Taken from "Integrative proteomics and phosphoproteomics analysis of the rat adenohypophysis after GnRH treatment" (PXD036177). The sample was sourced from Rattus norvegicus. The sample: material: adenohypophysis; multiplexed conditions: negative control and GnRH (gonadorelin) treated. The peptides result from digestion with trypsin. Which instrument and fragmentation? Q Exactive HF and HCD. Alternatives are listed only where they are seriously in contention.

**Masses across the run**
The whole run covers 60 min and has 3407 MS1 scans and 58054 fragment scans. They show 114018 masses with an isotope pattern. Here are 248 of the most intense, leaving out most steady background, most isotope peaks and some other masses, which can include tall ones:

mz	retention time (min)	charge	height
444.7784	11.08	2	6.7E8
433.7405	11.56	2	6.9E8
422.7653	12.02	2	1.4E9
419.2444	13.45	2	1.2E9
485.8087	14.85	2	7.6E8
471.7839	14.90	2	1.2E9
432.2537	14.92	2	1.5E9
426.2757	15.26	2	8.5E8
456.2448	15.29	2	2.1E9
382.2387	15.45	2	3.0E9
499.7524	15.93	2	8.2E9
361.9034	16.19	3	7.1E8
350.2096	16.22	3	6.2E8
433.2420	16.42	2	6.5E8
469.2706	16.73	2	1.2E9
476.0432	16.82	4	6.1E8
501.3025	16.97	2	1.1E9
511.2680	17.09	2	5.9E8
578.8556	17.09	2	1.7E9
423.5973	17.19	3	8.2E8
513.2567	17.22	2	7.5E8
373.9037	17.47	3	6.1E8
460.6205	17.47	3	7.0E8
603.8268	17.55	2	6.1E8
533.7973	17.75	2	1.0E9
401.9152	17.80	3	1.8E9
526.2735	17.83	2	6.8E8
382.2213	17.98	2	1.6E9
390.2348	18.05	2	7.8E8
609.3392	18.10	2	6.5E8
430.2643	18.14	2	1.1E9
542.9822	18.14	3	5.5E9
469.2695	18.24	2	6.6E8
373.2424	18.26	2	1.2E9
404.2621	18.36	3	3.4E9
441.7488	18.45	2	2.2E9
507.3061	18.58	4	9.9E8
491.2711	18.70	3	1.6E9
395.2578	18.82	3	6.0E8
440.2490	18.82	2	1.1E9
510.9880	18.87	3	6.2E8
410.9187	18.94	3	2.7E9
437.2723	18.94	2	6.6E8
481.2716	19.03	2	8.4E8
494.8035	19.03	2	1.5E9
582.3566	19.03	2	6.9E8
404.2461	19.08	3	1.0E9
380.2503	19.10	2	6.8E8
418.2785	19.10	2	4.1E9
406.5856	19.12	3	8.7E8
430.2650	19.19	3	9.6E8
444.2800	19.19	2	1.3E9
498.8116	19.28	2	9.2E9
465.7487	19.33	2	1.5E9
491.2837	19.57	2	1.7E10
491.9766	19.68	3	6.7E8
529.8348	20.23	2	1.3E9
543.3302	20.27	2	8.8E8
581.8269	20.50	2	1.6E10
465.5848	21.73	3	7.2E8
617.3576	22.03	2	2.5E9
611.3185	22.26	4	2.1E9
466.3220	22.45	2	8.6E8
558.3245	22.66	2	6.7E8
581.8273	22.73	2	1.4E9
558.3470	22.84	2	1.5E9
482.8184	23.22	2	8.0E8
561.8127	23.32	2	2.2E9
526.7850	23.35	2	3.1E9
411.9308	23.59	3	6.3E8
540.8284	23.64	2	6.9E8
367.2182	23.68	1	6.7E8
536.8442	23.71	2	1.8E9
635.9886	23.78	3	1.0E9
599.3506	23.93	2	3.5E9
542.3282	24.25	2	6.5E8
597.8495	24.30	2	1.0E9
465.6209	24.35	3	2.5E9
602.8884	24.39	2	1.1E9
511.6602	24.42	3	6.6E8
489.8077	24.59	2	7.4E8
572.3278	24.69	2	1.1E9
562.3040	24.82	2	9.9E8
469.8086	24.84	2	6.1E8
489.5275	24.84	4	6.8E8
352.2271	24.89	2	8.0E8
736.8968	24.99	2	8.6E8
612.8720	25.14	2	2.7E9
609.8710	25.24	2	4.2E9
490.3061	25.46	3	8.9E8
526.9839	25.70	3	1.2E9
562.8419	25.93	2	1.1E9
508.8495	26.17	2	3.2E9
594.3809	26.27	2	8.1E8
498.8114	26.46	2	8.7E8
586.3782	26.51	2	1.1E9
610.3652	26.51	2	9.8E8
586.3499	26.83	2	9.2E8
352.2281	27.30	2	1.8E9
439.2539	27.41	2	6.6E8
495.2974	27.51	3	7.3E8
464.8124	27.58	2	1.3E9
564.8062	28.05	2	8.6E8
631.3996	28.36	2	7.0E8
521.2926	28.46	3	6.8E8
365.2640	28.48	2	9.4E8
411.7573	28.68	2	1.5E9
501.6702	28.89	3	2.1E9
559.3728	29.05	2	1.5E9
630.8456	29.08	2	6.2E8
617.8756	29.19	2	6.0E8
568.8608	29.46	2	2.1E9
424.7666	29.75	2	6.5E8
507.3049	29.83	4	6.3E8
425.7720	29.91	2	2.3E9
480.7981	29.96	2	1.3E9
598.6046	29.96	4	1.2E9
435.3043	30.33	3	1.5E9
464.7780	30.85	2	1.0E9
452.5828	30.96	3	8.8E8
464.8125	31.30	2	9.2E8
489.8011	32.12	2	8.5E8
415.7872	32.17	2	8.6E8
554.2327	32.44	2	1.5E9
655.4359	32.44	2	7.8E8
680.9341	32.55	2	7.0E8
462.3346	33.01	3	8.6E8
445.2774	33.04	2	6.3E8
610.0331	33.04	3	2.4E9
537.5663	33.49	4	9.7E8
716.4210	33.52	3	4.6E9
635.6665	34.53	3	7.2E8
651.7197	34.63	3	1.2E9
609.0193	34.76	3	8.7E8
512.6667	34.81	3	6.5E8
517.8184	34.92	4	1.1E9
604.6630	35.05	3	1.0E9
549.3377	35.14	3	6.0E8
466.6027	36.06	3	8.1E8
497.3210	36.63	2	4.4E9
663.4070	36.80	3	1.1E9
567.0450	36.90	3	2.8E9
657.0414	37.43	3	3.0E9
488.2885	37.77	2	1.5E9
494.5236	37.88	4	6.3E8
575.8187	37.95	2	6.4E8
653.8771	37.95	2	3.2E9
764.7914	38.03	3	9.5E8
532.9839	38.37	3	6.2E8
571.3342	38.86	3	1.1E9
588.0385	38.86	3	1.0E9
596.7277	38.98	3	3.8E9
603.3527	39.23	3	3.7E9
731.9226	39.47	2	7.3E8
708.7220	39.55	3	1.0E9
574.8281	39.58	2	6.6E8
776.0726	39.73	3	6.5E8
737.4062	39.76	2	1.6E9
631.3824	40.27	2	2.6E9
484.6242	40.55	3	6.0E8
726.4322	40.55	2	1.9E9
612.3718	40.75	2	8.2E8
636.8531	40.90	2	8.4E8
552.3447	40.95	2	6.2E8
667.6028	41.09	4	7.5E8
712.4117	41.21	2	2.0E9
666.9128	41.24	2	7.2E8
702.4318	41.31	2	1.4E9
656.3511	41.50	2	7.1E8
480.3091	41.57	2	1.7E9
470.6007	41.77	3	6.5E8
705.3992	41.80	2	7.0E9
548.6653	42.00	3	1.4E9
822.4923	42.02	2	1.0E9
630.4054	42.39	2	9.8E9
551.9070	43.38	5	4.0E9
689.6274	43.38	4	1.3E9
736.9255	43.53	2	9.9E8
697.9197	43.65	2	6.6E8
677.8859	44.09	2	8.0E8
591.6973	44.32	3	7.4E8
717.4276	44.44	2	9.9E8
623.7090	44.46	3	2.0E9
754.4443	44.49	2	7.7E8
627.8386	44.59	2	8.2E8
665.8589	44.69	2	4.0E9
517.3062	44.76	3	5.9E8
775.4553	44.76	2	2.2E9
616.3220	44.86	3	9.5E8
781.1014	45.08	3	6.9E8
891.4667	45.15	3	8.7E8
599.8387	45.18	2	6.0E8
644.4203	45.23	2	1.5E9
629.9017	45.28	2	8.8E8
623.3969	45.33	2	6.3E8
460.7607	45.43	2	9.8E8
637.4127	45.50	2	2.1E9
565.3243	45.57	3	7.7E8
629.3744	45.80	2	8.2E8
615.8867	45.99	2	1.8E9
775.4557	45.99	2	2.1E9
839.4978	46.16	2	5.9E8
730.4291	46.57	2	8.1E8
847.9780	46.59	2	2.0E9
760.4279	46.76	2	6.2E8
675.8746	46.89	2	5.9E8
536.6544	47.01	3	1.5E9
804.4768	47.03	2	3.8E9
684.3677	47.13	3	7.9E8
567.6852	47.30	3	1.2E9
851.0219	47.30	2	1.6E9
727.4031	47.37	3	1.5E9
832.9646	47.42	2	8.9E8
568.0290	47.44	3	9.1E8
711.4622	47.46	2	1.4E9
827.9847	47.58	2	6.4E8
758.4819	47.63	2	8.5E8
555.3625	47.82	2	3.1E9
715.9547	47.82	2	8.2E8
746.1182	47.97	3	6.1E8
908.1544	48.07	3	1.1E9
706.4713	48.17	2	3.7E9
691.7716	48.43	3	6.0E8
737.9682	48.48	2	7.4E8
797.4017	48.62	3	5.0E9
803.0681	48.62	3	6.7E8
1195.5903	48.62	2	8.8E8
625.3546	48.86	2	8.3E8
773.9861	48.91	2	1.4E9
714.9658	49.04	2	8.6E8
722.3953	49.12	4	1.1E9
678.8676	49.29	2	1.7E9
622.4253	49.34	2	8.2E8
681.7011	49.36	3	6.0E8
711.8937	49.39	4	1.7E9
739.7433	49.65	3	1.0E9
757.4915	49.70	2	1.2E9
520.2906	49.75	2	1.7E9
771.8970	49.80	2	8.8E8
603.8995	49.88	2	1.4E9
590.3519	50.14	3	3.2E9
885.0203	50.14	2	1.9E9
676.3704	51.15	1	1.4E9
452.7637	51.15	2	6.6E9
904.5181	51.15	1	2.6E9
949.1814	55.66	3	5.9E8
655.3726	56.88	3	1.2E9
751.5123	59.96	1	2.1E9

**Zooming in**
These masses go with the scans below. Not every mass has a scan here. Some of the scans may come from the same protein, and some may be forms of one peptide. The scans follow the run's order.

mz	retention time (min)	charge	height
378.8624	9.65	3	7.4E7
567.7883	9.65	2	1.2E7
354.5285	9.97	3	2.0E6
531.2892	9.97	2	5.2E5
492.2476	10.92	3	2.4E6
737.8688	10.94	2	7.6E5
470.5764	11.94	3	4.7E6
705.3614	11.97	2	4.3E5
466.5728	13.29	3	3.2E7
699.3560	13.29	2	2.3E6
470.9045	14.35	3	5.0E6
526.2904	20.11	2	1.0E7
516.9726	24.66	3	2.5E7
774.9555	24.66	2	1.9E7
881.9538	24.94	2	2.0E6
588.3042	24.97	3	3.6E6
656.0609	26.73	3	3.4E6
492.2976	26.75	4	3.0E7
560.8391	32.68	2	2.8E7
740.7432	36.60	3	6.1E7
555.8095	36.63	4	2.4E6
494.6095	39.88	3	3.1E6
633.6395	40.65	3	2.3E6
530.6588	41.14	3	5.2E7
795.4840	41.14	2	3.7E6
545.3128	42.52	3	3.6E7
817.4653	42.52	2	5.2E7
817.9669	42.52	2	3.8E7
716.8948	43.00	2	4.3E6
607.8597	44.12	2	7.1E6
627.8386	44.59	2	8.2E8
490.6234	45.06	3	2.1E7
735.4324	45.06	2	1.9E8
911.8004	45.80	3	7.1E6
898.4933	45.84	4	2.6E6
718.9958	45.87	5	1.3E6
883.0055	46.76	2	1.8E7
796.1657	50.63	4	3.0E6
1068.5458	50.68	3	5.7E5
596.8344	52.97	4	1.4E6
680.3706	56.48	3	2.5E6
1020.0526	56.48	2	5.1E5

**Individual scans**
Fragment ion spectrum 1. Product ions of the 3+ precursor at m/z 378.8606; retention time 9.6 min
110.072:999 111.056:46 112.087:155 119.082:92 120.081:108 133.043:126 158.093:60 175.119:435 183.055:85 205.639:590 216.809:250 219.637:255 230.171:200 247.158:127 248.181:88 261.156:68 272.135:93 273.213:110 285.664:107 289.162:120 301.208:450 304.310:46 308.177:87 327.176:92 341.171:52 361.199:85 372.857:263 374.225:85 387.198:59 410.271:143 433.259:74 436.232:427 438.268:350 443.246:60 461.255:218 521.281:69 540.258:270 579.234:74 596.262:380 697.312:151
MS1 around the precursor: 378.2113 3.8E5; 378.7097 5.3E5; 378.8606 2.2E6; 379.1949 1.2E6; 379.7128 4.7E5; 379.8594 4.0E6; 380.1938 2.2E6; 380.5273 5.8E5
Matched peaks: y(1) +R at 175.119, y(2) +N at 289.162, y(3) +F at 436.232, y(4) +C(cam) at 596.262, y(5) +T at 697.312, b(1) +(tmt)-A at 301.208, b(2) +H at 438.268, b(2)^2 at 219.637, y(1)-NH3 at 158.093, y(2)-NH3 at 272.135, y(4)-NH3 at 579.234, b(3)-H2O^2 at 261.156, b(4)-H2O^2 at 341.171, a(1) at 273.213, a(2) at 410.271, prec-H2O^3 at 372.857, immonium H at 110.072, immonium R-NH3 at 112.087, immonium F at 120.081, immonium C(cam) at 133.043, whole tag at 230.171
Ranking:
* (tmt)-AHTC(cam)FNR: 0.99
From: E3 ubiquitin-protein ligase NEDD4 (Nedd4, Q62940)

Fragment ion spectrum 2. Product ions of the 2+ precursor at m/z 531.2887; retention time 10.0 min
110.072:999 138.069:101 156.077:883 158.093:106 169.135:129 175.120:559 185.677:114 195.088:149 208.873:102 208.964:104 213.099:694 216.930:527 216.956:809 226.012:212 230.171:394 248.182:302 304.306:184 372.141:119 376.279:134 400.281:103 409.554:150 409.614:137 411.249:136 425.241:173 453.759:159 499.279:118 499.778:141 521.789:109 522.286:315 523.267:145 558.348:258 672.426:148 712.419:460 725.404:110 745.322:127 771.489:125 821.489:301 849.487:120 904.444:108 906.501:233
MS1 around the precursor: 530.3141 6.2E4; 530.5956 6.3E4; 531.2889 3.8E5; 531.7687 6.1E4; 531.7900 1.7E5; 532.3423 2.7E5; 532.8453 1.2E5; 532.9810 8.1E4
Matched peaks: y(1) +H at 156.077, y(2) +G at 213.099, b(2) +(tmt)-GL at 400.281, b(4) +TG at 558.348, b(6) +PG at 712.419, b(7) +H at 849.487, b(7)^2 at 425.241, b(8) +G at 906.501, b(8)^2 at 453.759, y(2)-H2O at 195.088, a(7) at 821.489, prec-H2O^2 at 522.286, immonium H at 110.072, whole tag at 230.171
Ranking:
* (tmt)-GLTGPGHGH: 0.98
From: Scaffold attachment factor B2 (Safb2, A0A8I6AJV7)

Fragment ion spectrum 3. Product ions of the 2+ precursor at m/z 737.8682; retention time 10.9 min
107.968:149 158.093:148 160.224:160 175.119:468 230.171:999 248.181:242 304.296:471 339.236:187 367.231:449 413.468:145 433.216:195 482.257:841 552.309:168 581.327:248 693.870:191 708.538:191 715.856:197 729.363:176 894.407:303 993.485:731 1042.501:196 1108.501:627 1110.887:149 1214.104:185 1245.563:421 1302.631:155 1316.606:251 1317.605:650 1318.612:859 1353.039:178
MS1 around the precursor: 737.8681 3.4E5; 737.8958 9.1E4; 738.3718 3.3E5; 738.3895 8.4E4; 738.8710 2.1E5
Matched peaks: y(1) +R at 175.119, y(5) at 433.216, y(9) at 894.407, y(10) +V at 993.485, y(11) +D at 1108.501, b(1) +(tmt)-H at 367.231, b(2) +D at 482.257, b(3) +V at 581.327, b(7) at 1042.501, y(1)-NH3 at 158.093, a(1) at 339.236, prec-NH3^2 at 729.363, whole tag at 230.171
Ranking:
* (tmt)-HDVTC(cam)TVSGGGR: 0.90
From: Small ribosomal subunit protein uS9m (Mrps9, A6INQ7)

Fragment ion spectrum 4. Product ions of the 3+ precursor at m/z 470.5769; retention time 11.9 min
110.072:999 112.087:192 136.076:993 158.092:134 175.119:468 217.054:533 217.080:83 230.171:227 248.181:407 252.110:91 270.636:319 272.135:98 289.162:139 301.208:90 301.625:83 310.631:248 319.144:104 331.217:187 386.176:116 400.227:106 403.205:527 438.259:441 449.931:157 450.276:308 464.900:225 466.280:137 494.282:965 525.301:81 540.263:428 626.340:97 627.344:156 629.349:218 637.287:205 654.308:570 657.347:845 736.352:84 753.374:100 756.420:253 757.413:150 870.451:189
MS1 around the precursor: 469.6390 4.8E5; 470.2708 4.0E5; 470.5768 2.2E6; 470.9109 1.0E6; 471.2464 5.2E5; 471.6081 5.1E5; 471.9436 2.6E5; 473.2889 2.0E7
Matched peaks: y(1) +R at 175.119, y(2) +N at 289.162, y(3) +N at 403.205, y(4) +H at 540.263, y(4)^2 at 270.636, y(5) +N at 654.308, y(6) +V at 753.374, b(1) +(tmt)-T at 331.217, b(2) +Y at 494.282, b(3) +Y at 657.347, b(4) +V at 756.420, b(5) +N at 870.451, y(1)-NH3 at 158.092, y(2)-NH3 at 272.135, y(3)-NH3 at 386.176, y(5)-NH3 at 637.287, y(5)-NH3^2 at 319.144, y(6)-NH3 at 736.352, a(3) at 629.349, prec-NH3^3 at 464.900, internal-NH at 252.110, immonium H at 110.072, immonium R-NH3 at 112.087, immonium Y at 136.076, whole tag at 230.171
Ranking:
* (tmt)-TYYVNHNNR: 0.99
From: a variant or close relative of E3 ubiquitin-protein ligase NEDD4 (Nedd4, Q62940)

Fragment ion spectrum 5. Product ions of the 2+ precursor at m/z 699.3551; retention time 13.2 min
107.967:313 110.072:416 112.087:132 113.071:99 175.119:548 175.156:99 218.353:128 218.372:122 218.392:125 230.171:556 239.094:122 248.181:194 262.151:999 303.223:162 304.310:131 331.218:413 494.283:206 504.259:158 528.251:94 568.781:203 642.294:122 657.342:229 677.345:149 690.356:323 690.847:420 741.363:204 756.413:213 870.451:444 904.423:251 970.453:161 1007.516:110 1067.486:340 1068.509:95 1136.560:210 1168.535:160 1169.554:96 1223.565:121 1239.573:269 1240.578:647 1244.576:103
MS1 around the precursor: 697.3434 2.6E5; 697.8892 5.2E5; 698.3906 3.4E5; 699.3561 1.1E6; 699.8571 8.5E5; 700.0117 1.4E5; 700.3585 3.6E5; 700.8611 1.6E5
Matched peaks: y(1) +R at 175.119, y(2) +S at 262.151, y(4) +HE at 528.251, y(5) +N at 642.294, y(6) +V at 741.363, y(7) +Y at 904.423, y(8) +Y at 1067.486, b(1) +(tmt)-T at 331.218, b(2) +Y at 494.283, b(3) +Y at 657.342, b(4) +V at 756.413, b(5) +N at 870.451, b(6) +H at 1007.516, b(6)^2 at 504.259, b(7) +E at 1136.560, b(7)^2 at 568.781, a(1) at 303.223, prec-H2O^2 at 690.356, prec-NH3^2 at 690.847, immonium H at 110.072, immonium R-NH3 at 112.087, whole tag at 230.171
Ranking:
* (tmt)-TYYVNHESR: 0.99
From: E3 ubiquitin-protein ligase NEDD4 (Nedd4, Q62940)

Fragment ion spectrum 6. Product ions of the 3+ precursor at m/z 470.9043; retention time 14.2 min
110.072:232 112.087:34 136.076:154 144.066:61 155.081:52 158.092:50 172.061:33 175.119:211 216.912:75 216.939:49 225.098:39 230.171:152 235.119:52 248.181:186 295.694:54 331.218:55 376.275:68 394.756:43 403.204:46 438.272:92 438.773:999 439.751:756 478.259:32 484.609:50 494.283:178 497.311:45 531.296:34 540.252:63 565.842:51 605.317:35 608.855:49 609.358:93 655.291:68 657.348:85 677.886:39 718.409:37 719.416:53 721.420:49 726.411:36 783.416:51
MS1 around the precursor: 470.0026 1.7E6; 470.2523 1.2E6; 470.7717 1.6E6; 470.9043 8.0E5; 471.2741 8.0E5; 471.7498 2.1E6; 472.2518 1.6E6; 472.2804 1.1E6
Against scan 4, the neutral mass is about 0.98 Da heavier. The peaks in common include scan 4's b(1), b(2), b(3), y(1) and y(3). Moved by the same mass: scan 4's y(5) to 655.291.
Matched peaks: y(1) +R at 175.119, y(3) +NN at 403.204, y(5) +N(deam)H at 655.291, b(1) +(tmt)-T at 331.218, b(2) +Y at 494.283, b(3) +Y at 657.348, y(1)-NH3 at 158.092, immonium H at 110.072, immonium R-NH3 at 112.087, immonium Y at 136.076, whole tag at 230.171
Ranking:
* (tmt)-TYYVN(deam)HNNR: 0.85
* (tmt)-TYYVNHNN(deam)R: 0.10
The site of the modification is ambiguous.
From: a variant or close relative of E3 ubiquitin-protein ligase NEDD4 (Nedd4, Q62940)

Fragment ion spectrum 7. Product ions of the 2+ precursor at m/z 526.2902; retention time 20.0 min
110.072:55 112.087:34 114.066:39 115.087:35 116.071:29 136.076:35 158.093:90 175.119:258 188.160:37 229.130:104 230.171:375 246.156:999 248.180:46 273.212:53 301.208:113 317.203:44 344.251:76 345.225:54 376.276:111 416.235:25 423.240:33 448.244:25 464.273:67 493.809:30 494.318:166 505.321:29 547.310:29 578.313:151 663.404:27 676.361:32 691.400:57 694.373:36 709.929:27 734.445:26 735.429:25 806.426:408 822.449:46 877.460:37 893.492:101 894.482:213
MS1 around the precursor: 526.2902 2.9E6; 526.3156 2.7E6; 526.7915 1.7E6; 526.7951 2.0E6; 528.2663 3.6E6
Matched peaks: y(1) +R at 175.119, y(2) +A at 246.156, b(1) +(tmt)-A at 301.208, b(2) +Y at 464.273, b(3) +N at 578.313, b(4) +L at 691.400, b(5) +D at 806.426, b(6) +A at 877.460, y(1)-NH3 at 158.093, y(2)-NH3 at 229.130, a(1) at 273.212, a(4) at 663.404, immonium R-NH3 at 112.087, immonium Y at 136.076, whole tag at 230.171
Ranking:
* (tmt)-AYNLDAR: 0.90
From: Scaffold attachment factor B2 (Safb2, A0A8I6AJV7)

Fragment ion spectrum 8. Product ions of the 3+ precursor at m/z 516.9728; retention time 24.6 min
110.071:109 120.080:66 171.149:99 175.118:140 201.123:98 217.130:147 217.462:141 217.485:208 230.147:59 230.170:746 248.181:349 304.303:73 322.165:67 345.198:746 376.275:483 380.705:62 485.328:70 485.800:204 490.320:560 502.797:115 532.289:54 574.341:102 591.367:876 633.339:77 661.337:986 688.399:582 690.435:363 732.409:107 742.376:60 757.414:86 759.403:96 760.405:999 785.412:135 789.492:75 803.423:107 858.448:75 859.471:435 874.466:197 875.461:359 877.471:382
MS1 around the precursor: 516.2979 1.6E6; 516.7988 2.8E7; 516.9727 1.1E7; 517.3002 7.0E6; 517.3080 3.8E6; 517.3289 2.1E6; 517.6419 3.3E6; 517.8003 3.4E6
Matched peaks: y(1) +K(tmt) at 376.275, y(2) +N at 490.320, y(3) +T at 591.367, y(4) +V at 690.435, b(4) at 532.289, b(5) +E at 661.337, b(6) +V at 760.405, b(7) +V at 859.471, y(3)-NH3 at 574.341, a(5) at 633.339, a(6) at 732.409, internal-VT at 201.123, whole tag at 230.170
Ranking:
* (tmt)-TGGSEVVVTNK(tmt): 0.99
From: E3 ubiquitin-protein ligase NEDD4 (Nedd4, Q62940)

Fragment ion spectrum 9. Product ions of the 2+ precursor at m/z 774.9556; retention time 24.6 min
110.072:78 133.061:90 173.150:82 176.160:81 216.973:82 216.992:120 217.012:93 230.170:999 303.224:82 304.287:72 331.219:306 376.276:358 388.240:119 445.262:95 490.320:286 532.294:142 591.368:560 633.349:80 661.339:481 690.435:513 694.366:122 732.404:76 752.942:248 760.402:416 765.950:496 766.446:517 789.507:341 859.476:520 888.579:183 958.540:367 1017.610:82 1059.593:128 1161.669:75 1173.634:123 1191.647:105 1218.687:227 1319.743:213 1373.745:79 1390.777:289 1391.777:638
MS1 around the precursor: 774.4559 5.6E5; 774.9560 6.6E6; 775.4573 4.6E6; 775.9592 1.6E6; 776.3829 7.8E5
Same neutral mass as scan 8, at another charge and at about the same time. Shared peaks include scan 8's b(4), b(5), b(6), b(7), y(1), y(2), y(3) and y(4).
Matched peaks: y(1) +K(tmt) at 376.276, y(2) +N at 490.320, y(3) +T at 591.368, y(4) +V at 690.435, y(5) +V at 789.507, y(6) +V at 888.579, y(7) +E at 1017.610, y(9) +GS at 1161.669, y(10) +G at 1218.687, b(1) +(tmt)-T at 331.219, b(2) +G at 388.240, b(3) +G at 445.262, b(4) +S at 532.294, b(5) +E at 661.339, b(6) +V at 760.402, b(7) +V at 859.476, b(8) +V at 958.540, b(9) +T at 1059.593, b(10) +N at 1173.634, a(1) at 303.224, prec-H2O^2 at 765.950, prec-NH3^2 at 766.446, whole tag at 230.170
Ranking:
* (tmt)-TGGSEVVVTNK(tmt): 0.99
From: E3 ubiquitin-protein ligase NEDD4 (Nedd4, Q62940)

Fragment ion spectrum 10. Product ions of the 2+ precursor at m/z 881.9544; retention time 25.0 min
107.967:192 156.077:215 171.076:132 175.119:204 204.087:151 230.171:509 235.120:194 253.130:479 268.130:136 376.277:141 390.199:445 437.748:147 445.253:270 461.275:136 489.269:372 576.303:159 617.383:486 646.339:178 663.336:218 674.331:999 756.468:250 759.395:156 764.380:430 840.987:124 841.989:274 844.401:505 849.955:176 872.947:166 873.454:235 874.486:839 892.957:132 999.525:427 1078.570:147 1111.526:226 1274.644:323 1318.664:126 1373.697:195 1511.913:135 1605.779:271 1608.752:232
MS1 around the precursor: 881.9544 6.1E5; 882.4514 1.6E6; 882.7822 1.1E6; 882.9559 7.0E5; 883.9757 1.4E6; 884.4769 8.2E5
Matched peaks: y(1) +R at 175.119, y(4) +AQA at 445.253, y(10) at 999.525, y(13) +SST at 1274.644, y(14) +V at 1373.697, b(1) +(tmt)-C(cam) at 390.199, b(2) +V at 489.269, b(3) +S at 576.303, b(4) +S at 663.336, b(5) +T at 764.380, b(11) at 1318.664, a(2) at 461.275, prec-H2O^2 at 872.947, prec-NH3^2 at 873.454, whole tag at 230.171
Ranking:
* (tmt)-C(cam)VSSTPAGSIEAQAR: 0.99
From: Inactive tyrosine-protein kinase 7 (Ptk7, A0A8I6ALM9)

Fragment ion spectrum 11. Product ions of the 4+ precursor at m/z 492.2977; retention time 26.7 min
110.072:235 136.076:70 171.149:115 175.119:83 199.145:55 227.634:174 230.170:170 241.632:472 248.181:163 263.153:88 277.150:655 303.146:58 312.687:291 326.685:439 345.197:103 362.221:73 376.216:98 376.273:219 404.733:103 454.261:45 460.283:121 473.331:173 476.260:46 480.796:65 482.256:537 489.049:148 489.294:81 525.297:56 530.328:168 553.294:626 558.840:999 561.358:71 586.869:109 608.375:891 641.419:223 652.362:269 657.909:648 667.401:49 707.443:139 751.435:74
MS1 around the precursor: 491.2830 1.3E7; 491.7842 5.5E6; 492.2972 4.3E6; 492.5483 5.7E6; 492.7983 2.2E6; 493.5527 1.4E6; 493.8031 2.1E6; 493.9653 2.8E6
Matched peaks: y(1) +K(tmt) at 376.273, y(2) +P at 473.331, y(4) +PA at 641.419, y(6)^2 +YR at 480.796, y(7)^2 +V at 530.328, y(8)^2 +G at 558.840, y(9)^2 +V at 608.375, y(10)^2 +V at 657.909, y(11)^2 +V at 707.443, b(1) +(tmt)-D at 345.197, b(2) +H at 482.256, b(2)^2 at 241.632, b(3) +A at 553.294, b(3)^2 at 277.150, b(4) +V at 652.362, b(4)^2 at 326.685, b(5) +V at 751.435, b(5)^2 at 376.216, b(7)^2 +VG at 454.261, a(3) at 525.297, internal-VV-CO at 171.149, internal-VV at 199.145, internal-GVYR at 476.260, immonium H at 110.072, immonium Y at 136.076, whole tag at 230.170
Ranking:
* (tmt)-DHAVVVGVYRPAPK(tmt): 0.99
From: a variant or close relative of rRNA 2'-O-methyltransferase fibrillarin (Fbl, P22509)

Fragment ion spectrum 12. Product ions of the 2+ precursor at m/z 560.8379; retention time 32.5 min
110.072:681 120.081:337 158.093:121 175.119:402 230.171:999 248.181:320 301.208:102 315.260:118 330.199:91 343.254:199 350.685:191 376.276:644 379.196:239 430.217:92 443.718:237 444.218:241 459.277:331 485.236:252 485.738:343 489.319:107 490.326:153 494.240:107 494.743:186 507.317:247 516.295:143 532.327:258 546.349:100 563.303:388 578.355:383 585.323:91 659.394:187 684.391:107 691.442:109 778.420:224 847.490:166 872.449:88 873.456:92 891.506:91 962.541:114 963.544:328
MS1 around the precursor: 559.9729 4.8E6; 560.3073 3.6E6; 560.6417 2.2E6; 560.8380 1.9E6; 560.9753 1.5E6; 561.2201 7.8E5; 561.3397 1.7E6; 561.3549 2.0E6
Matched peaks: y(1) +R at 175.119, y(6) at 778.420, b(1) +(tmt)-I at 343.254, b(2) +F at 490.326, y(1)-NH3 at 158.093, a(1) at 315.260, immonium F at 120.081, whole tag at 230.171
Ranking:
* (tmt)-IFQTLNR: 0.50
* (tmt)-IFTQAGVR: 0.10
The fragments do not clearly separate these candidates.

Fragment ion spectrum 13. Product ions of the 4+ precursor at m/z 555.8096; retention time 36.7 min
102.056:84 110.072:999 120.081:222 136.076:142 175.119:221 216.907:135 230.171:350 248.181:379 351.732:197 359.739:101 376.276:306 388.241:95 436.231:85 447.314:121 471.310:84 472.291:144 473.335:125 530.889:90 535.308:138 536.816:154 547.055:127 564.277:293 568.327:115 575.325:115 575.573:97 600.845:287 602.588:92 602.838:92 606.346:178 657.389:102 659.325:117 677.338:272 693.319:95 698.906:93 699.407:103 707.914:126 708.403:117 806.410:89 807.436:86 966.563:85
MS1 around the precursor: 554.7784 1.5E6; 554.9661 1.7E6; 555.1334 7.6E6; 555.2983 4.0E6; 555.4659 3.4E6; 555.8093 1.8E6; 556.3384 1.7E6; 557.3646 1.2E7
Matched peaks: y(1) +R at 175.119, y(4) +PYE at 564.277, y(5) +E at 693.319, y(6) +L at 806.410, b(2)^2 +(tmt)-MK(tmt) at 359.739, b(4)^2 +PQ at 472.291, b(5)^2 +E at 536.816, b(6)^2 +Q at 600.845, b(7)^2 +L at 657.389, b(8)^2 +T at 707.914, b(8)-H2O^2 at 698.906, b(8)-NH3^2 at 699.407, immonium E at 102.056, immonium Y at 136.076, whole tag at 230.171
Ranking:
* (tmt)-MK(tmt)PQEQLTLEPYER: 0.99
From: rRNA 2'-O-methyltransferase fibrillarin (Fbl, P22509)

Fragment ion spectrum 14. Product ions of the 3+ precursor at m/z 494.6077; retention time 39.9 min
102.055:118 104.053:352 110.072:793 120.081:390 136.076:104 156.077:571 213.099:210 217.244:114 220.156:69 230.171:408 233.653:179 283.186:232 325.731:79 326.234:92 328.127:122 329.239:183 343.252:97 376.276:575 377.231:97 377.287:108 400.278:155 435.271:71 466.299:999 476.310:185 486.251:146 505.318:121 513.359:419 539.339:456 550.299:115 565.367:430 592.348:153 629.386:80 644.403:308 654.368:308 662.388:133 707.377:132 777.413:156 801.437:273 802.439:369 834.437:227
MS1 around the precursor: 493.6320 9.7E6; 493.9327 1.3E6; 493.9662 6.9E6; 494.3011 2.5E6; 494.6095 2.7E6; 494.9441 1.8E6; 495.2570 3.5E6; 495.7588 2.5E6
Matched peaks: y(1) +K(tmt) at 376.276, y(2) +E at 505.318, y(3) +S at 592.348, y(4) +D at 707.377, b(2) +(tmt)-AV at 400.278, b(3) +L at 513.359, b(4) +M at 644.403, immonium E at 102.055, immonium M at 104.053, whole tag at 230.171
Ranking:
* (tmt)-AVLMMDSEK(tmt): 0.98
From: E3 ubiquitin-protein ligase NEDD4 (Nedd4, Q62940)

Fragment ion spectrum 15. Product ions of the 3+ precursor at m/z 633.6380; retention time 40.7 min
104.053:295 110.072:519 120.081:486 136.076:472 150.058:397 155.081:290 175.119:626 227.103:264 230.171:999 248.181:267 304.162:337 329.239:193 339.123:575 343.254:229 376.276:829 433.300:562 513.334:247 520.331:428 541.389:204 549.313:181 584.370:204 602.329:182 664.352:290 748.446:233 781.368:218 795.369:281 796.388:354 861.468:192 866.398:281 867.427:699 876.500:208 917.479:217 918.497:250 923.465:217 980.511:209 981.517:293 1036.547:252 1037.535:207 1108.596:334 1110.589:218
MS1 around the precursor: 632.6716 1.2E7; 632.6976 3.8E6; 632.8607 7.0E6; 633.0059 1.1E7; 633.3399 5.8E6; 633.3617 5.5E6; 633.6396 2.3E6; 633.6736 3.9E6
Matched peaks: y(1) +M at 150.058, b(11)-H2O^2 at 781.368, immonium M at 104.053, immonium H at 110.072, immonium F at 120.081, immonium Y at 136.076, whole tag at 230.171
Ranking:
* (tmt)-TTPEYVFHC(cam)QSAVM: 0.45
* (tmt)-PGAAM(ox)VEMADGYAVDR at M+1: 0.05
The fragments do not clearly separate these candidates.
From: Cytoplasmic dynein 1 intermediate chain 2 (Dync1i2, Q62871), if the peptide is right

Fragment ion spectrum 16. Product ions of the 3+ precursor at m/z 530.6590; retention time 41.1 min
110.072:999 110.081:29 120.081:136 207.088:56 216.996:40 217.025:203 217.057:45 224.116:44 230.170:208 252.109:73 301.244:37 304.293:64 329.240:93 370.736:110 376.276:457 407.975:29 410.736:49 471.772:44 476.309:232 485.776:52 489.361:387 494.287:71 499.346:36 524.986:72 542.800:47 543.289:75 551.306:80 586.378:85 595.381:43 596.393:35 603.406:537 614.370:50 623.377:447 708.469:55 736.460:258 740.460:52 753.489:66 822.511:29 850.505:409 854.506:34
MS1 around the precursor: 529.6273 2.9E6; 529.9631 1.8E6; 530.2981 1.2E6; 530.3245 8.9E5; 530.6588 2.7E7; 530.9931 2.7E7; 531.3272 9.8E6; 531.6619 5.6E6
Matched peaks: y(1) +K(tmt) at 376.276, y(2) +I at 489.361, y(3) +N at 603.406, y(4) +H at 740.460, y(4)^2 at 370.736, y(5) +N at 854.506, b(1) +(tmt)-V at 329.240, b(2) +F at 476.309, b(3) +F at 623.377, b(4) +I at 736.460, b(5) +N at 850.505, b(6)^2 +H at 494.287, b(7)^2 +N at 551.306, y(3)-NH3 at 586.378, b(6)-NH3^2 at 485.776, b(7)-NH3^2 at 542.800, a(1) at 301.244, a(3) at 595.381, a(4) at 708.469, a(5) at 822.511, prec-NH3^3 at 524.986, internal-NH-CO at 224.116, internal-NH at 252.109, immonium H at 110.072, immonium F at 120.081, whole tag at 230.170
Ranking:
* (tmt)-VFFINHNIK(tmt): 0.99
From: E3 ubiquitin-protein ligase NEDD4 (Nedd4, Q62940)

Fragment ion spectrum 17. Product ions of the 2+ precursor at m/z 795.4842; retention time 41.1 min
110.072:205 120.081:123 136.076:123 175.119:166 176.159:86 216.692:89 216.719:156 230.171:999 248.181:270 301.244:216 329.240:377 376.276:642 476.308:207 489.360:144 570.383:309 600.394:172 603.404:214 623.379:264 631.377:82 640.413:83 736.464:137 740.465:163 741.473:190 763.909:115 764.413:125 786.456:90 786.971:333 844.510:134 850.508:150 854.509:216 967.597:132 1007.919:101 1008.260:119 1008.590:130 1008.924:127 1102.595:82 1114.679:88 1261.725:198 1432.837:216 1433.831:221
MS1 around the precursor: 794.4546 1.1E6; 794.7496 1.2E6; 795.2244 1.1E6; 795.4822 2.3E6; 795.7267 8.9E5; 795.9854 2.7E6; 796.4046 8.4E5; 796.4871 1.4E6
Same neutral mass as scan 16, at another charge and at about the same time. The peaks in common include scan 16's b(3), b(4), b(5), y(1), y(2), y(3), y(4) and y(5).
Matched peaks: y(1) +K(tmt) at 376.276, y(2) +I at 489.360, y(3) +N at 603.404, y(4) +H at 740.465, y(5) +N at 854.509, y(6) +I at 967.597, y(7) +F at 1114.679, y(8) +F at 1261.725, y(8)^2 at 631.377, b(1) +(tmt)-V at 329.240, b(2) +F at 476.308, b(3) +F at 623.379, b(4) +I at 736.464, b(5) +N at 850.508, a(1) at 301.244, prec-NH3^2 at 786.971, immonium H at 110.072, immonium F at 120.081, whole tag at 230.171
Ranking:
* (tmt)-VFFINHNIK(tmt): 0.99
From: E3 ubiquitin-protein ligase NEDD4 (Nedd4, Q62940)

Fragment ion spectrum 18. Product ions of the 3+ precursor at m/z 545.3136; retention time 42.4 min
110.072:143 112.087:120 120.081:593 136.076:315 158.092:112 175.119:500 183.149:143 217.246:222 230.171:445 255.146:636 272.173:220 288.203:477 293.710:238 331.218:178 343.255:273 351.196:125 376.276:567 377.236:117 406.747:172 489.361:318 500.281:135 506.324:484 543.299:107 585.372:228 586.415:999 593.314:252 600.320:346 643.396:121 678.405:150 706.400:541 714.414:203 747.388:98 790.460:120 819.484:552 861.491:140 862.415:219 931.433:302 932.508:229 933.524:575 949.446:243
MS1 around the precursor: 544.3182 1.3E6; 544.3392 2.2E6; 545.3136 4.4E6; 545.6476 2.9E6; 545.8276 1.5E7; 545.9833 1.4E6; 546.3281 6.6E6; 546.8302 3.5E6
Matched peaks: y(1) +K(tmt) at 376.276, y(2) +L at 489.361, y(3) +P at 586.415, y(3)^2 at 293.710, b(1) +(tmt)-T at 331.218, b(3) +PD at 543.299, b(4) +G at 600.320, b(5) +F at 747.388, b(6) +D at 862.415, b(7) +S at 949.446, b(7)-H2O at 931.433, immonium F at 120.081, whole tag at 230.171
Ranking:
* (tmt)-TPDGFDSVPLK(tmt): 0.99
From: Endosome/lysosome-associated apoptosis and autophagy regulator 1 (Elapor1, B2RYC5)

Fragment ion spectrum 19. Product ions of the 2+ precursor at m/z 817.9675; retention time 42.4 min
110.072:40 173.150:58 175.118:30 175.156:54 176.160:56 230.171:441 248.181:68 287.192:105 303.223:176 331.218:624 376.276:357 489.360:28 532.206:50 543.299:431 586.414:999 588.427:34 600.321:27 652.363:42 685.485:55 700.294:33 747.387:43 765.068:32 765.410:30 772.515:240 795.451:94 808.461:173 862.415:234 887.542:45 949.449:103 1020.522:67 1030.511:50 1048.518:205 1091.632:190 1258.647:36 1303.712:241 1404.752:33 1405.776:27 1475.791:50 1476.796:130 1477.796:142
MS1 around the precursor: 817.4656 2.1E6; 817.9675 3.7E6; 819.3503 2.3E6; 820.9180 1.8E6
Matched peaks: y(1) +K(tmt) at 376.276, y(2) +L at 489.360, y(3) +P at 586.414, y(4) +V at 685.485, y(5) +S at 772.515, y(6) +D at 887.542, y(8) +GF at 1091.632, y(10) +PD at 1303.712, y(10)^2 at 652.363, b(1) +(tmt)-T at 331.218, b(3) +PD at 543.299, b(4) +G at 600.321, b(5) +F at 747.387, b(6) +D at 862.415, b(7) +S at 949.449, b(8) +V at 1048.518, b(10) +PL at 1258.647, b(8)-H2O at 1030.511, a(1) at 303.223, a(8) at 1020.522, prec-H2O^2 at 808.461, internal-PDGFD at 532.206, whole tag at 230.171
Ranking:
* (tmt)-TPDGFDSVPLK(tmt) at M+1: 0.99
From: Endosome/lysosome-associated apoptosis and autophagy regulator 1 (Elapor1, B2RYC5)

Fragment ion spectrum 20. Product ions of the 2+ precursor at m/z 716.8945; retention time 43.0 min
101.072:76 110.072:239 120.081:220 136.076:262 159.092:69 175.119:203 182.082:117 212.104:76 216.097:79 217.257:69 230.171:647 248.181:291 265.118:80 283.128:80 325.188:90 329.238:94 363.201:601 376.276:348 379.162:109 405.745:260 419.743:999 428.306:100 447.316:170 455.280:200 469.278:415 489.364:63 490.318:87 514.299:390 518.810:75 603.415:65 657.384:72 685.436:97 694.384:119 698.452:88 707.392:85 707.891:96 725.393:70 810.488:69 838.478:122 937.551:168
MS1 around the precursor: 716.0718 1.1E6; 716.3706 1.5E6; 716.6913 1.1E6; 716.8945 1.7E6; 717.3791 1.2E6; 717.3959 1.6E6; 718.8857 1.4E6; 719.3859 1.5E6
Matched peaks: y(1) +Y at 182.082, y(2) +T at 283.128, b(2) +(tmt)-FH at 514.299, b(4) +PN at 725.393, b(5) +L at 838.478, b(5)^2 at 419.743, b(6) +V at 937.551, b(6)^2 at 469.278, b(7)^2 +V at 518.810, y(2)-H2O at 265.118, y(4)-H2O at 379.162, b(4)-H2O at 707.392, a(5) at 810.488, prec-H2O^2 at 707.891, internal-PN at 212.104, internal-GGT at 216.097, internal-PNL at 325.188, immonium H at 110.072, immonium F at 120.081, immonium Y at 136.076, whole tag at 230.171
Ranking:
* (tmt)-FHPNLVVGGTY: 0.99
From: Cytoplasmic dynein 1 intermediate chain 2 (Dync1i2, Q62871) (or a close relative)

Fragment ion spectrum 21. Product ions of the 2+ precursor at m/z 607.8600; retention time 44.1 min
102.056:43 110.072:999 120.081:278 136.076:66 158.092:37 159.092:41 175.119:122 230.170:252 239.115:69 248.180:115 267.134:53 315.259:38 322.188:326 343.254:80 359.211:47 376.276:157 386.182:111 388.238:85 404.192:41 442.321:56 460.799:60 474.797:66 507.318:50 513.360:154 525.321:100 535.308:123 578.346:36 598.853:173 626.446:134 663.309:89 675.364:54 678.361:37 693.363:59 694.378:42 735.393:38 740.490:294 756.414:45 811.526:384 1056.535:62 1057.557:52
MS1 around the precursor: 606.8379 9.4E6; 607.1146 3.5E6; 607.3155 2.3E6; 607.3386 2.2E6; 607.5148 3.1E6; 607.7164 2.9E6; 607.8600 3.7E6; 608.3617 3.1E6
Matched peaks: y(2) +TF at 267.134, y(3) +H at 404.192, b(1) +(tmt)-I at 343.254, b(2) +V at 442.321, b(3) +A at 513.360, b(4) +L at 626.446, b(5) +N at 740.490, b(6) +A at 811.526, b(7)^2 +H at 474.797, b(8)^2 +T at 525.321, y(3)-H2O at 386.182, a(1) at 315.259, prec-H2O^2 at 598.853, internal-HT at 239.115, immonium H at 110.072, immonium F at 120.081, whole tag at 230.170
Ranking:
* (tmt)-IVALNAHTF: 0.99
From: rRNA 2'-O-methyltransferase fibrillarin (Fbl, P22509)

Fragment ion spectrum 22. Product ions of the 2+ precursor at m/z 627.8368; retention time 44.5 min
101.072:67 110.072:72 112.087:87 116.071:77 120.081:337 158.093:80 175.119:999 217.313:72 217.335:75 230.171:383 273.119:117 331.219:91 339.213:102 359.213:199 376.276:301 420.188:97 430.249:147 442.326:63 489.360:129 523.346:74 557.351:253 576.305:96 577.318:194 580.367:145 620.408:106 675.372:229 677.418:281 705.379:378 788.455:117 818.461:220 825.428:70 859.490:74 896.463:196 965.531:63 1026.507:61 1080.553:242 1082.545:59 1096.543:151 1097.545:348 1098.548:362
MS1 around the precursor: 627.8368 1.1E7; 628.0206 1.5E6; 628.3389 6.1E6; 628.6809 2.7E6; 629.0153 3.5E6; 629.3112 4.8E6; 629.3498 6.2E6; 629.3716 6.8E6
Matched peaks: y(1) +R at 175.119, y(6) at 825.428, y(7) +A at 896.463, b(1) +(tmt)-E at 359.213, b(2) +A at 430.249, b(3) +F at 577.318, b(4) +Q at 705.379, b(5) +L at 818.461, b(6) +F at 965.531, b(7) +D at 1080.553, y(1)-NH3 at 158.093, y(2)-NH3 at 273.119, y(3)-NH3 at 420.188, a(1) at 331.219, immonium Q at 101.072, immonium R-NH3 at 112.087, immonium F at 120.081, whole tag at 230.171
Ranking:
* (tmt)-EAFQLFDR: 0.99
From: Myosin light polypeptide 6 (Myl6, Q64119) (or a close relative)

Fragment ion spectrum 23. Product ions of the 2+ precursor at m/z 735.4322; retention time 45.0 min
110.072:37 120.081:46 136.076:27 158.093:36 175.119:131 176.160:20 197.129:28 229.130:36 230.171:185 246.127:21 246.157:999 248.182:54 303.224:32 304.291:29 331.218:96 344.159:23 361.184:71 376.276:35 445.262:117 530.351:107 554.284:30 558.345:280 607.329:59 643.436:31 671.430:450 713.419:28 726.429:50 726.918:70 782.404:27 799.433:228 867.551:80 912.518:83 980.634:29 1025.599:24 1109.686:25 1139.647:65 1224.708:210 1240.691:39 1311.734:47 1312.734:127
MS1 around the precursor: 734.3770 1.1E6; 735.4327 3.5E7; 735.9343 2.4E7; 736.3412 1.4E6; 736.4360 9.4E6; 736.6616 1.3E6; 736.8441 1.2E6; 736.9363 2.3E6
Matched peaks: y(1) +R at 175.119, y(2) +A at 246.157, y(3) +D at 361.184, y(7) at 799.433, y(8) +I at 912.518, y(9) +I at 1025.599, y(10) +N at 1139.647, b(1) +(tmt)-T at 331.218, b(2) +N at 445.262, b(3) +I at 558.345, b(4) +I at 671.430, b(6) +PV at 867.551, b(7) +I at 980.634, b(8) +E at 1109.686, b(9) +D at 1224.708, y(1)-NH3 at 158.093, y(2)-NH3 at 229.130, y(3)-NH3 at 344.159, y(7)-NH3 at 782.404, a(1) at 303.224, a(3) at 530.351, a(4) at 643.436, prec-H2O^2 at 726.429, prec-NH3^2 at 726.918, internal-PV at 197.129, internal-PVIED at 554.284, whole tag at 230.171
Ranking:
* (tmt)-TNIIPVIEDAR: 0.50
* (tmt)-TNIIPVLEDAR: 0.50
The sequence fits with Ile and with Leu.
From: rRNA 2'-O-methyltransferase fibrillarin (Fbl, P22509)

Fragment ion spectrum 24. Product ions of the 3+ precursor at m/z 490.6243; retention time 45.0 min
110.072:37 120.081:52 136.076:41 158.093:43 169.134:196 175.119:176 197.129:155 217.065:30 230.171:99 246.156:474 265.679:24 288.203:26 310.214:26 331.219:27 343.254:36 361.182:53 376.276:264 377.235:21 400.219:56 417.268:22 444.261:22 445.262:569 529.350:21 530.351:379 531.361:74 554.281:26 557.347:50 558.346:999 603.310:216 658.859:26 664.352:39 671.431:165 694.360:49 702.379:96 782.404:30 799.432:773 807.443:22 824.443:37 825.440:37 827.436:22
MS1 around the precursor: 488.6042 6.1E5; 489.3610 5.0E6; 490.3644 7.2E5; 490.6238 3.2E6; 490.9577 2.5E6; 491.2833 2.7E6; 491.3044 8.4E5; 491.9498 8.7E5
Matched peaks: y(1) +R at 175.119, y(2) +A at 246.156, y(3) +D at 361.182, y(5) +IE at 603.310, y(6) +V at 702.379, y(7) +P at 799.432, y(7)^2 at 400.219, b(1) +(tmt)-T at 331.219, b(2) +N at 445.262, b(3) +I at 558.346, b(4) +I at 671.431, y(1)-NH3 at 158.093, y(7)-NH3 at 782.404, a(2) at 417.268, a(3) at 530.351, internal-PV-CO at 169.134, internal-PV at 197.129, internal-IPV at 310.214, internal-PVIED at 554.281, whole tag at 230.171
Ranking:
* (tmt)-TNIIPVIEDAR: 0.50
* (tmt)-TNIIPVLEDAR: 0.50
The sequence fits with Ile and with Leu.
From: rRNA 2'-O-methyltransferase fibrillarin (Fbl, P22509)

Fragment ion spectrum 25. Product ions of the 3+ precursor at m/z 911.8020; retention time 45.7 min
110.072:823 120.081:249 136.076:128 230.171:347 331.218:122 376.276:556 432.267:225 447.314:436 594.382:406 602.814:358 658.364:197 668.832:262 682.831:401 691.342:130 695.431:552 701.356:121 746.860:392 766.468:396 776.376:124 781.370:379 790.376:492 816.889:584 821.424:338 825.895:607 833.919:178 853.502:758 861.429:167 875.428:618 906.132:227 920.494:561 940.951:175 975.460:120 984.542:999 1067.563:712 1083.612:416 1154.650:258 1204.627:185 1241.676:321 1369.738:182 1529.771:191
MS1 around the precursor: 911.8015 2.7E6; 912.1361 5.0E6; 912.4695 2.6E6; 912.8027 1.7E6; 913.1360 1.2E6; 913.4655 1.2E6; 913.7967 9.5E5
Matched peaks: y(1) +K(tmt) at 376.276, y(2) +A at 447.314, y(3) +F at 594.382, y(4) +T at 695.431, y(5) +A at 766.468, y(6) +S at 853.502, y(7) +M at 984.542, y(8) +V at 1083.612, y(9) +A at 1154.650, y(10) +S at 1241.676, y(11) +Q at 1369.738, y(12) +C(cam) at 1529.771, y(13)^2 +H at 833.919, b(1) +(tmt)-T at 331.218, b(2) +T at 432.267, b(4) +PE at 658.364, b(5) +Y at 821.424, b(6) +V at 920.494, b(7) +F at 1067.563, b(8) +H at 1204.627, b(8)^2 at 602.814, b(9)^2 +C(cam) at 682.831, b(10)^2 +Q at 746.860, b(11)^2 +S at 790.376, b(12)^2 +A at 825.895, b(13)^2 +V at 875.428, b(14)^2 +M at 940.951, b(11)-H2O^2 at 781.370, b(12)-H2O^2 at 816.889, b(15)-H2O^2 at 975.460, prec-NH3^3 at 906.132, immonium H at 110.072, immonium F at 120.081, immonium Y at 136.076, whole tag at 230.171
Ranking:
* (tmt)-TTPEYVFHC(cam)QSAVMSATFAK(tmt): 0.99
From: Cytoplasmic dynein 1 intermediate chain 2 (Dync1i2, Q62871)

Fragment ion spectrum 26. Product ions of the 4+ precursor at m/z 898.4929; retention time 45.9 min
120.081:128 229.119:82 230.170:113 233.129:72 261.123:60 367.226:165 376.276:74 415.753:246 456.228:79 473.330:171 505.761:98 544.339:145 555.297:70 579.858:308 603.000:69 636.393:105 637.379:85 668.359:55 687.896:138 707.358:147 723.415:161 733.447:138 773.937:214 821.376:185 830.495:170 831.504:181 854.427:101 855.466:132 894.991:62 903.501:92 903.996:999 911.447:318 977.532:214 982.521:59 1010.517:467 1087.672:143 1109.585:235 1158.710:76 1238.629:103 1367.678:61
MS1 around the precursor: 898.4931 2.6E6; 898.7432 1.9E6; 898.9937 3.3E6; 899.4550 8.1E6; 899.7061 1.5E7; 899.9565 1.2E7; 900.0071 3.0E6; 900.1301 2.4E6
Matched peaks: y(1) +K(tmt) at 376.276, y(3) +PY at 636.393, y(4) +P at 733.447, y(5) +P at 830.495, y(5)^2 at 415.753, b(1) +(tmt)-H at 367.226, b(4) +TEA at 668.359, b(11)^2 at 831.504, whole tag at 230.170
Ranking:
* (tmt)-HTEAPLLVVDK(tmt)PLMEDSEGPGSPPPYK(tmt): 0.90
From: Inactive tyrosine-protein kinase 7 (Ptk7, A0A8I6ALM9)
Likely co-fragmented peptide: (tmt)-YAQDFGVVEENC(cam)FPYTATDAPC(cam)K(tmt)PK(tmt) [z=4] - y(2) at 473.330, b(4) at 707.358, b(5) at 854.427, b(6) at 911.447, b(7) at 1010.517, y(5) at 1087.672, b(8) at 1109.585, y(6) at 1158.710, b(9) at 1238.629

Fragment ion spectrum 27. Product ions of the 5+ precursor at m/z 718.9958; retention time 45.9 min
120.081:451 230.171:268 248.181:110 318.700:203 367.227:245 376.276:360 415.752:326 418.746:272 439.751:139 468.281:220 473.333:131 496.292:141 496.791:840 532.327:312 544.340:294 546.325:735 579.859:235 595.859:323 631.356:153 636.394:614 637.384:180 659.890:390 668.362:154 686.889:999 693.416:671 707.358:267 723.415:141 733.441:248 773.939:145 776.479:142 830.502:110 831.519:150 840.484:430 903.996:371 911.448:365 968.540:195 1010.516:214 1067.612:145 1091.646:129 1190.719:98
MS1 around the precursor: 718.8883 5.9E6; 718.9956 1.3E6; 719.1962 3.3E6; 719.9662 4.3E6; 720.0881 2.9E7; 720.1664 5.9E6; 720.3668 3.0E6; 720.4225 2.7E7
Same neutral mass as scan 26, in a different charge state and at about the same time. Recurring here: that scan's b(1), b(4), b(11)^2, y(1), y(3), y(4), y(5) and y(5)^2.
Matched peaks: y(1) +K(tmt) at 376.276, y(3) +PY at 636.394, y(3)^2 at 318.700, y(4) +P at 733.441, y(5) +P at 830.502, y(5)^2 at 415.752, b(1) +(tmt)-H at 367.227, b(2) +T at 468.281, b(4) +EA at 668.362, b(6)^2 +PL at 439.751, b(7)^2 +L at 496.292, b(11)^2 at 831.519, whole tag at 230.171
Ranking:
* (tmt)-HTEAPLLVVDK(tmt)PLMEDSEGPGSPPPYK(tmt): 0.90
From: Inactive tyrosine-protein kinase 7 (Ptk7, A0A8I6ALM9)

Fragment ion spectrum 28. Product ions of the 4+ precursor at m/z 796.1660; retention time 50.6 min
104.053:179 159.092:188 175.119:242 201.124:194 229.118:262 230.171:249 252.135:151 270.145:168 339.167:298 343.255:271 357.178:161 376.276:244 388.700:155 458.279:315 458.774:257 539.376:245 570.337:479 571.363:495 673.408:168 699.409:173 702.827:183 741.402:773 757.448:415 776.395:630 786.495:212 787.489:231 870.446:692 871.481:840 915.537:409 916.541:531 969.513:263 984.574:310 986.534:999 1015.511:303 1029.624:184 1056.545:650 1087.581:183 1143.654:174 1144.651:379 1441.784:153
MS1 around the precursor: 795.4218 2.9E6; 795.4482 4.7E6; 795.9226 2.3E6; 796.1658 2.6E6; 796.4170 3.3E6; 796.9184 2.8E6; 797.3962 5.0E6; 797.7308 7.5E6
Matched peaks: y(1) +R at 175.119, y(5) at 570.337, y(7) +GN at 741.402, y(8) +E at 870.446, y(9) +V at 969.513, y(10) +S at 1056.545, b(1) +(tmt)-L at 343.255, b(2) +D at 458.279, b(3) +L at 571.363, b(4) +W at 757.448, b(5) +N at 871.481, b(6) +L at 984.574, internal-SI at 201.124, internal-DL at 229.118, internal-PTA-H2O at 252.135, internal-PTA at 270.145, internal-PTAS at 357.178, immonium W at 159.092, whole tag at 230.171
Ranking:
* (tmt)-LDLWNLNNDTEVPTASISVEGNPALNR: 0.90
From: Cytoplasmic dynein 1 intermediate chain 2 (Dync1i2, Q62871)

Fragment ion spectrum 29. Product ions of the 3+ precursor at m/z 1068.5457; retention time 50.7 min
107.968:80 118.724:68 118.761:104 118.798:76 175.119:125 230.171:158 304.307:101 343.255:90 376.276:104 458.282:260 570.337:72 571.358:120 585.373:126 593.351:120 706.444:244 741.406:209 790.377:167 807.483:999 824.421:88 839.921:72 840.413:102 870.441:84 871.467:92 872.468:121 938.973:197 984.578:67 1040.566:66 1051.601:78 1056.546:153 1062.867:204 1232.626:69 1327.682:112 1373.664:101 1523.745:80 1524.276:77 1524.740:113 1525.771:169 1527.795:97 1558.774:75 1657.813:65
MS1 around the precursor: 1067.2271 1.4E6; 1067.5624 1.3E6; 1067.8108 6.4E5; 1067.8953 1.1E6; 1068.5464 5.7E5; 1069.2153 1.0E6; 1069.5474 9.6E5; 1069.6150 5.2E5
Matched peaks: y(1) +R at 175.119, y(5) at 570.337, y(7) +GN at 741.406, y(8) +E at 870.441, y(10) +SV at 1056.546, y(18)^2 at 938.973, y(25)^2 at 1373.664, b(1) +(tmt)-L at 343.255, b(2) +D at 458.282, b(3) +L at 571.358, b(6) +WNL at 984.578, b(9) +NND at 1327.682, prec-NH3^3 at 1062.867, whole tag at 230.171
Ranking:
* (tmt)-LDLWNLNNDTEVPTASISVEGNPALNR plus a sodium ion in place of a proton (+21.982 Da), site not determined: 0.40
From: Cytoplasmic dynein 1 intermediate chain 2 (Dync1i2, Q62871), if the peptide is right

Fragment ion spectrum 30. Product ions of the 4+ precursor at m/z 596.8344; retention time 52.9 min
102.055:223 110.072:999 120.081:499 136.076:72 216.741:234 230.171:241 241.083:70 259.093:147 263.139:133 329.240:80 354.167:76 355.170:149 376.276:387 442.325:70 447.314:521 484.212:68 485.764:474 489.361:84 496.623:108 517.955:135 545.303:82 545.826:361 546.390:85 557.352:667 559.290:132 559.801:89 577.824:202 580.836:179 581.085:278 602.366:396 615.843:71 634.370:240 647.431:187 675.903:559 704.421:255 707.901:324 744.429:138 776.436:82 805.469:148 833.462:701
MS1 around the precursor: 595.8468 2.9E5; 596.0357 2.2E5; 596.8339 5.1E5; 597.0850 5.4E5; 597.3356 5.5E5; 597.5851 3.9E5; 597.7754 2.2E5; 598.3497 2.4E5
Matched peaks: none
Ranking: unidentified

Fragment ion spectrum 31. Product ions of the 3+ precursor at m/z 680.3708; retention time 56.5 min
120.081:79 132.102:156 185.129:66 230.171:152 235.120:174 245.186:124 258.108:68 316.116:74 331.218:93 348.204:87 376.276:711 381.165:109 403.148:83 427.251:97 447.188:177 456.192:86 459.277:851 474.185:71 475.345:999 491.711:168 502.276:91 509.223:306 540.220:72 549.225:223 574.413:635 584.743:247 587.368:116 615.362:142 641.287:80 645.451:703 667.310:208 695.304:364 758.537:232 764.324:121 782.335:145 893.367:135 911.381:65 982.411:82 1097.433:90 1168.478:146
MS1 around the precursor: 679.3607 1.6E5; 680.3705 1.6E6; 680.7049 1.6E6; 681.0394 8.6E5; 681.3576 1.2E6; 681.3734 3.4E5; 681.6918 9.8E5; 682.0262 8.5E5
Matched peaks: y(1) +K(tmt) at 376.276, y(2) +V at 475.345, y(3) +V at 574.413, y(4) +A at 645.451, y(5) +L at 758.537, b(1) +(tmt)-C(triox) at 381.165, b(2) +Q at 509.223, b(3) +W at 695.304, b(4) +S at 782.335, b(5) +E at 911.381, b(6) +A at 982.411, b(7) +D at 1097.433, b(8) +A at 1168.478, b(4)-H2O at 764.324, b(5)-H2O at 893.367, a(3) at 667.310, internal-AL at 185.129, internal-ADA at 258.108, internal-EAD at 316.116, internal-SEAD at 403.148, whole tag at 230.171
Ranking:
* (tmt)-C(triox)QWSEADALLAVVK(tmt): 0.90
From: Scaffold attachment factor B2 (Safb2, A0A8I6AJV7)

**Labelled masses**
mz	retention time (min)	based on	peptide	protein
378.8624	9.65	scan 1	(tmt)-AHTC(cam)FNR	Nedd4
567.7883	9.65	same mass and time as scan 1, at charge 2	(tmt)-AHTC(cam)FNR	Nedd4
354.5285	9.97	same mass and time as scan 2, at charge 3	(tmt)-GLTGPGHGH	Safb2
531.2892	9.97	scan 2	(tmt)-GLTGPGHGH	Safb2
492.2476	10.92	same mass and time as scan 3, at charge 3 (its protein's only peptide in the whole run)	(tmt)-HDVTC(cam)TVSGGGR	Mrps9 (rests on one peptide)
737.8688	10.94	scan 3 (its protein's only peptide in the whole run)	(tmt)-HDVTC(cam)TVSGGGR	Mrps9 (rests on one peptide)
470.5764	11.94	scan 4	(tmt)-TYYVNHNNR	a variant or close relative of Nedd4
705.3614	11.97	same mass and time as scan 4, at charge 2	(tmt)-TYYVNHNNR	a variant or close relative of Nedd4
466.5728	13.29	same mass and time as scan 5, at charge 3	(tmt)-TYYVNHESR	Nedd4
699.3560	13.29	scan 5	(tmt)-TYYVNHESR	Nedd4
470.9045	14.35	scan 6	(tmt)-TYYVN(deam)HNNR (site uncertain)	a variant or close relative of Nedd4
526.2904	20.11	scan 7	(tmt)-AYNLDAR	Safb2
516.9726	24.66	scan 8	(tmt)-TGGSEVVVTNK(tmt)	Nedd4
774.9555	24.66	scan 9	(tmt)-TGGSEVVVTNK(tmt)	Nedd4
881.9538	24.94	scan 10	(tmt)-C(cam)VSSTPAGSIEAQAR	Ptk7
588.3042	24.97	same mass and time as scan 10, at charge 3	(tmt)-C(cam)VSSTPAGSIEAQAR	Ptk7
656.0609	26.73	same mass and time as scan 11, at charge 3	(tmt)-DHAVVVGVYRPAPK(tmt)	a variant or close relative of Fbl
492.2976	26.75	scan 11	(tmt)-DHAVVVGVYRPAPK(tmt)	a variant or close relative of Fbl
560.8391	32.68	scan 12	(tmt)-IFQTLNR (only a guess)	-
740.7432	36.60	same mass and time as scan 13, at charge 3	(tmt)-MK(tmt)PQEQLTLEPYER	Fbl
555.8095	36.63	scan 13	(tmt)-MK(tmt)PQEQLTLEPYER	Fbl
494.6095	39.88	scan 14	(tmt)-AVLMMDSEK(tmt)	Nedd4
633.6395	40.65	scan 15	(tmt)-TTPEYVFHC(cam)QSAVM (only a guess)	Dync1i2, if the peptide is right
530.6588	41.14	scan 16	(tmt)-VFFINHNIK(tmt)	Nedd4
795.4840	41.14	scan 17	(tmt)-VFFINHNIK(tmt)	Nedd4
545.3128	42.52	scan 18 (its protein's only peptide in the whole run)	(tmt)-TPDGFDSVPLK(tmt)	Elapor1 (rests on one peptide)
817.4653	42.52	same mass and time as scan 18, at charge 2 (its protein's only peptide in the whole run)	(tmt)-TPDGFDSVPLK(tmt)	Elapor1 (rests on one peptide)
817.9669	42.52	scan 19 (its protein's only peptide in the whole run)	(tmt)-TPDGFDSVPLK(tmt) at M+1	Elapor1 (rests on one peptide)
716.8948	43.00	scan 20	(tmt)-FHPNLVVGGTY	Dync1i2 (or a close relative)
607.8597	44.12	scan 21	(tmt)-IVALNAHTF	Fbl
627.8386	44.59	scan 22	(tmt)-EAFQLFDR	Myl6 (or a close relative)
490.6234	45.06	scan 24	(tmt)-TNIIPVIEDAR (I or L uncertain)	Fbl
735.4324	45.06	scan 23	(tmt)-TNIIPVIEDAR (I or L uncertain)	Fbl
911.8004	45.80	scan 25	(tmt)-TTPEYVFHC(cam)QSAVMSATFAK(tmt)	Dync1i2
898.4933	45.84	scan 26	(tmt)-HTEAPLLVVDK(tmt)PLMEDSEGPGSPPPYK(tmt)	Ptk7
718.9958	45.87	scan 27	(tmt)-HTEAPLLVVDK(tmt)PLMEDSEGPGSPPPYK(tmt)	Ptk7
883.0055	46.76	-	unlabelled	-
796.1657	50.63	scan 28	(tmt)-LDLWNLNNDTEVPTASISVEGNPALNR	Dync1i2
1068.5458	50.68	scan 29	(tmt)-LDLWNLNNDTEVPTASISVEGNPALNR with a sodium ion in place of a proton (+21.982 Da); the site is not settled (only a guess)	Dync1i2, if the peptide is right
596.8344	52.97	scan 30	unlabelled	-
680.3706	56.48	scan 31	(tmt)-C(triox)QWSEADALLAVVK(tmt)	Safb2
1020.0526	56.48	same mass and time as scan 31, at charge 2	(tmt)-C(triox)QWSEADALLAVVK(tmt)	Safb2

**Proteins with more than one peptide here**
- Scans 1, 4, 5, 6, 8, 9, 14, 16 and 17: 6 peptides of E3 ubiquitin-protein ligase NEDD4 (Nedd4, Q62940) or of its close relatives.
- Scans 2, 7 and 31: 3 peptides of Scaffold attachment factor B2 (Safb2, A0A8I6AJV7). These scans cover residues 298-311, 775-781 and 927-935 of its 992 residues.
- Scans 10, 26 and 27: 2 peptides of Inactive tyrosine-protein kinase 7 (Ptk7, A0A8I6ALM9). These scans cover residues 490-504 and 683-709 of its 1079 residues.
- Scans 11, 13, 21, 23 and 24: 4 peptides of rRNA 2'-O-methyltransferase fibrillarin (Fbl, P22509) or of its close relatives.
- Scans 20, 25 and 28: 3 peptides of Cytoplasmic dynein 1 intermediate chain 2 (Dync1i2, Q62871). These scans cover residues 323-353 and 549-575 of its 638 residues. 1 of the peptides could also come from a close relative. Scans 15 and 29 may belong here too.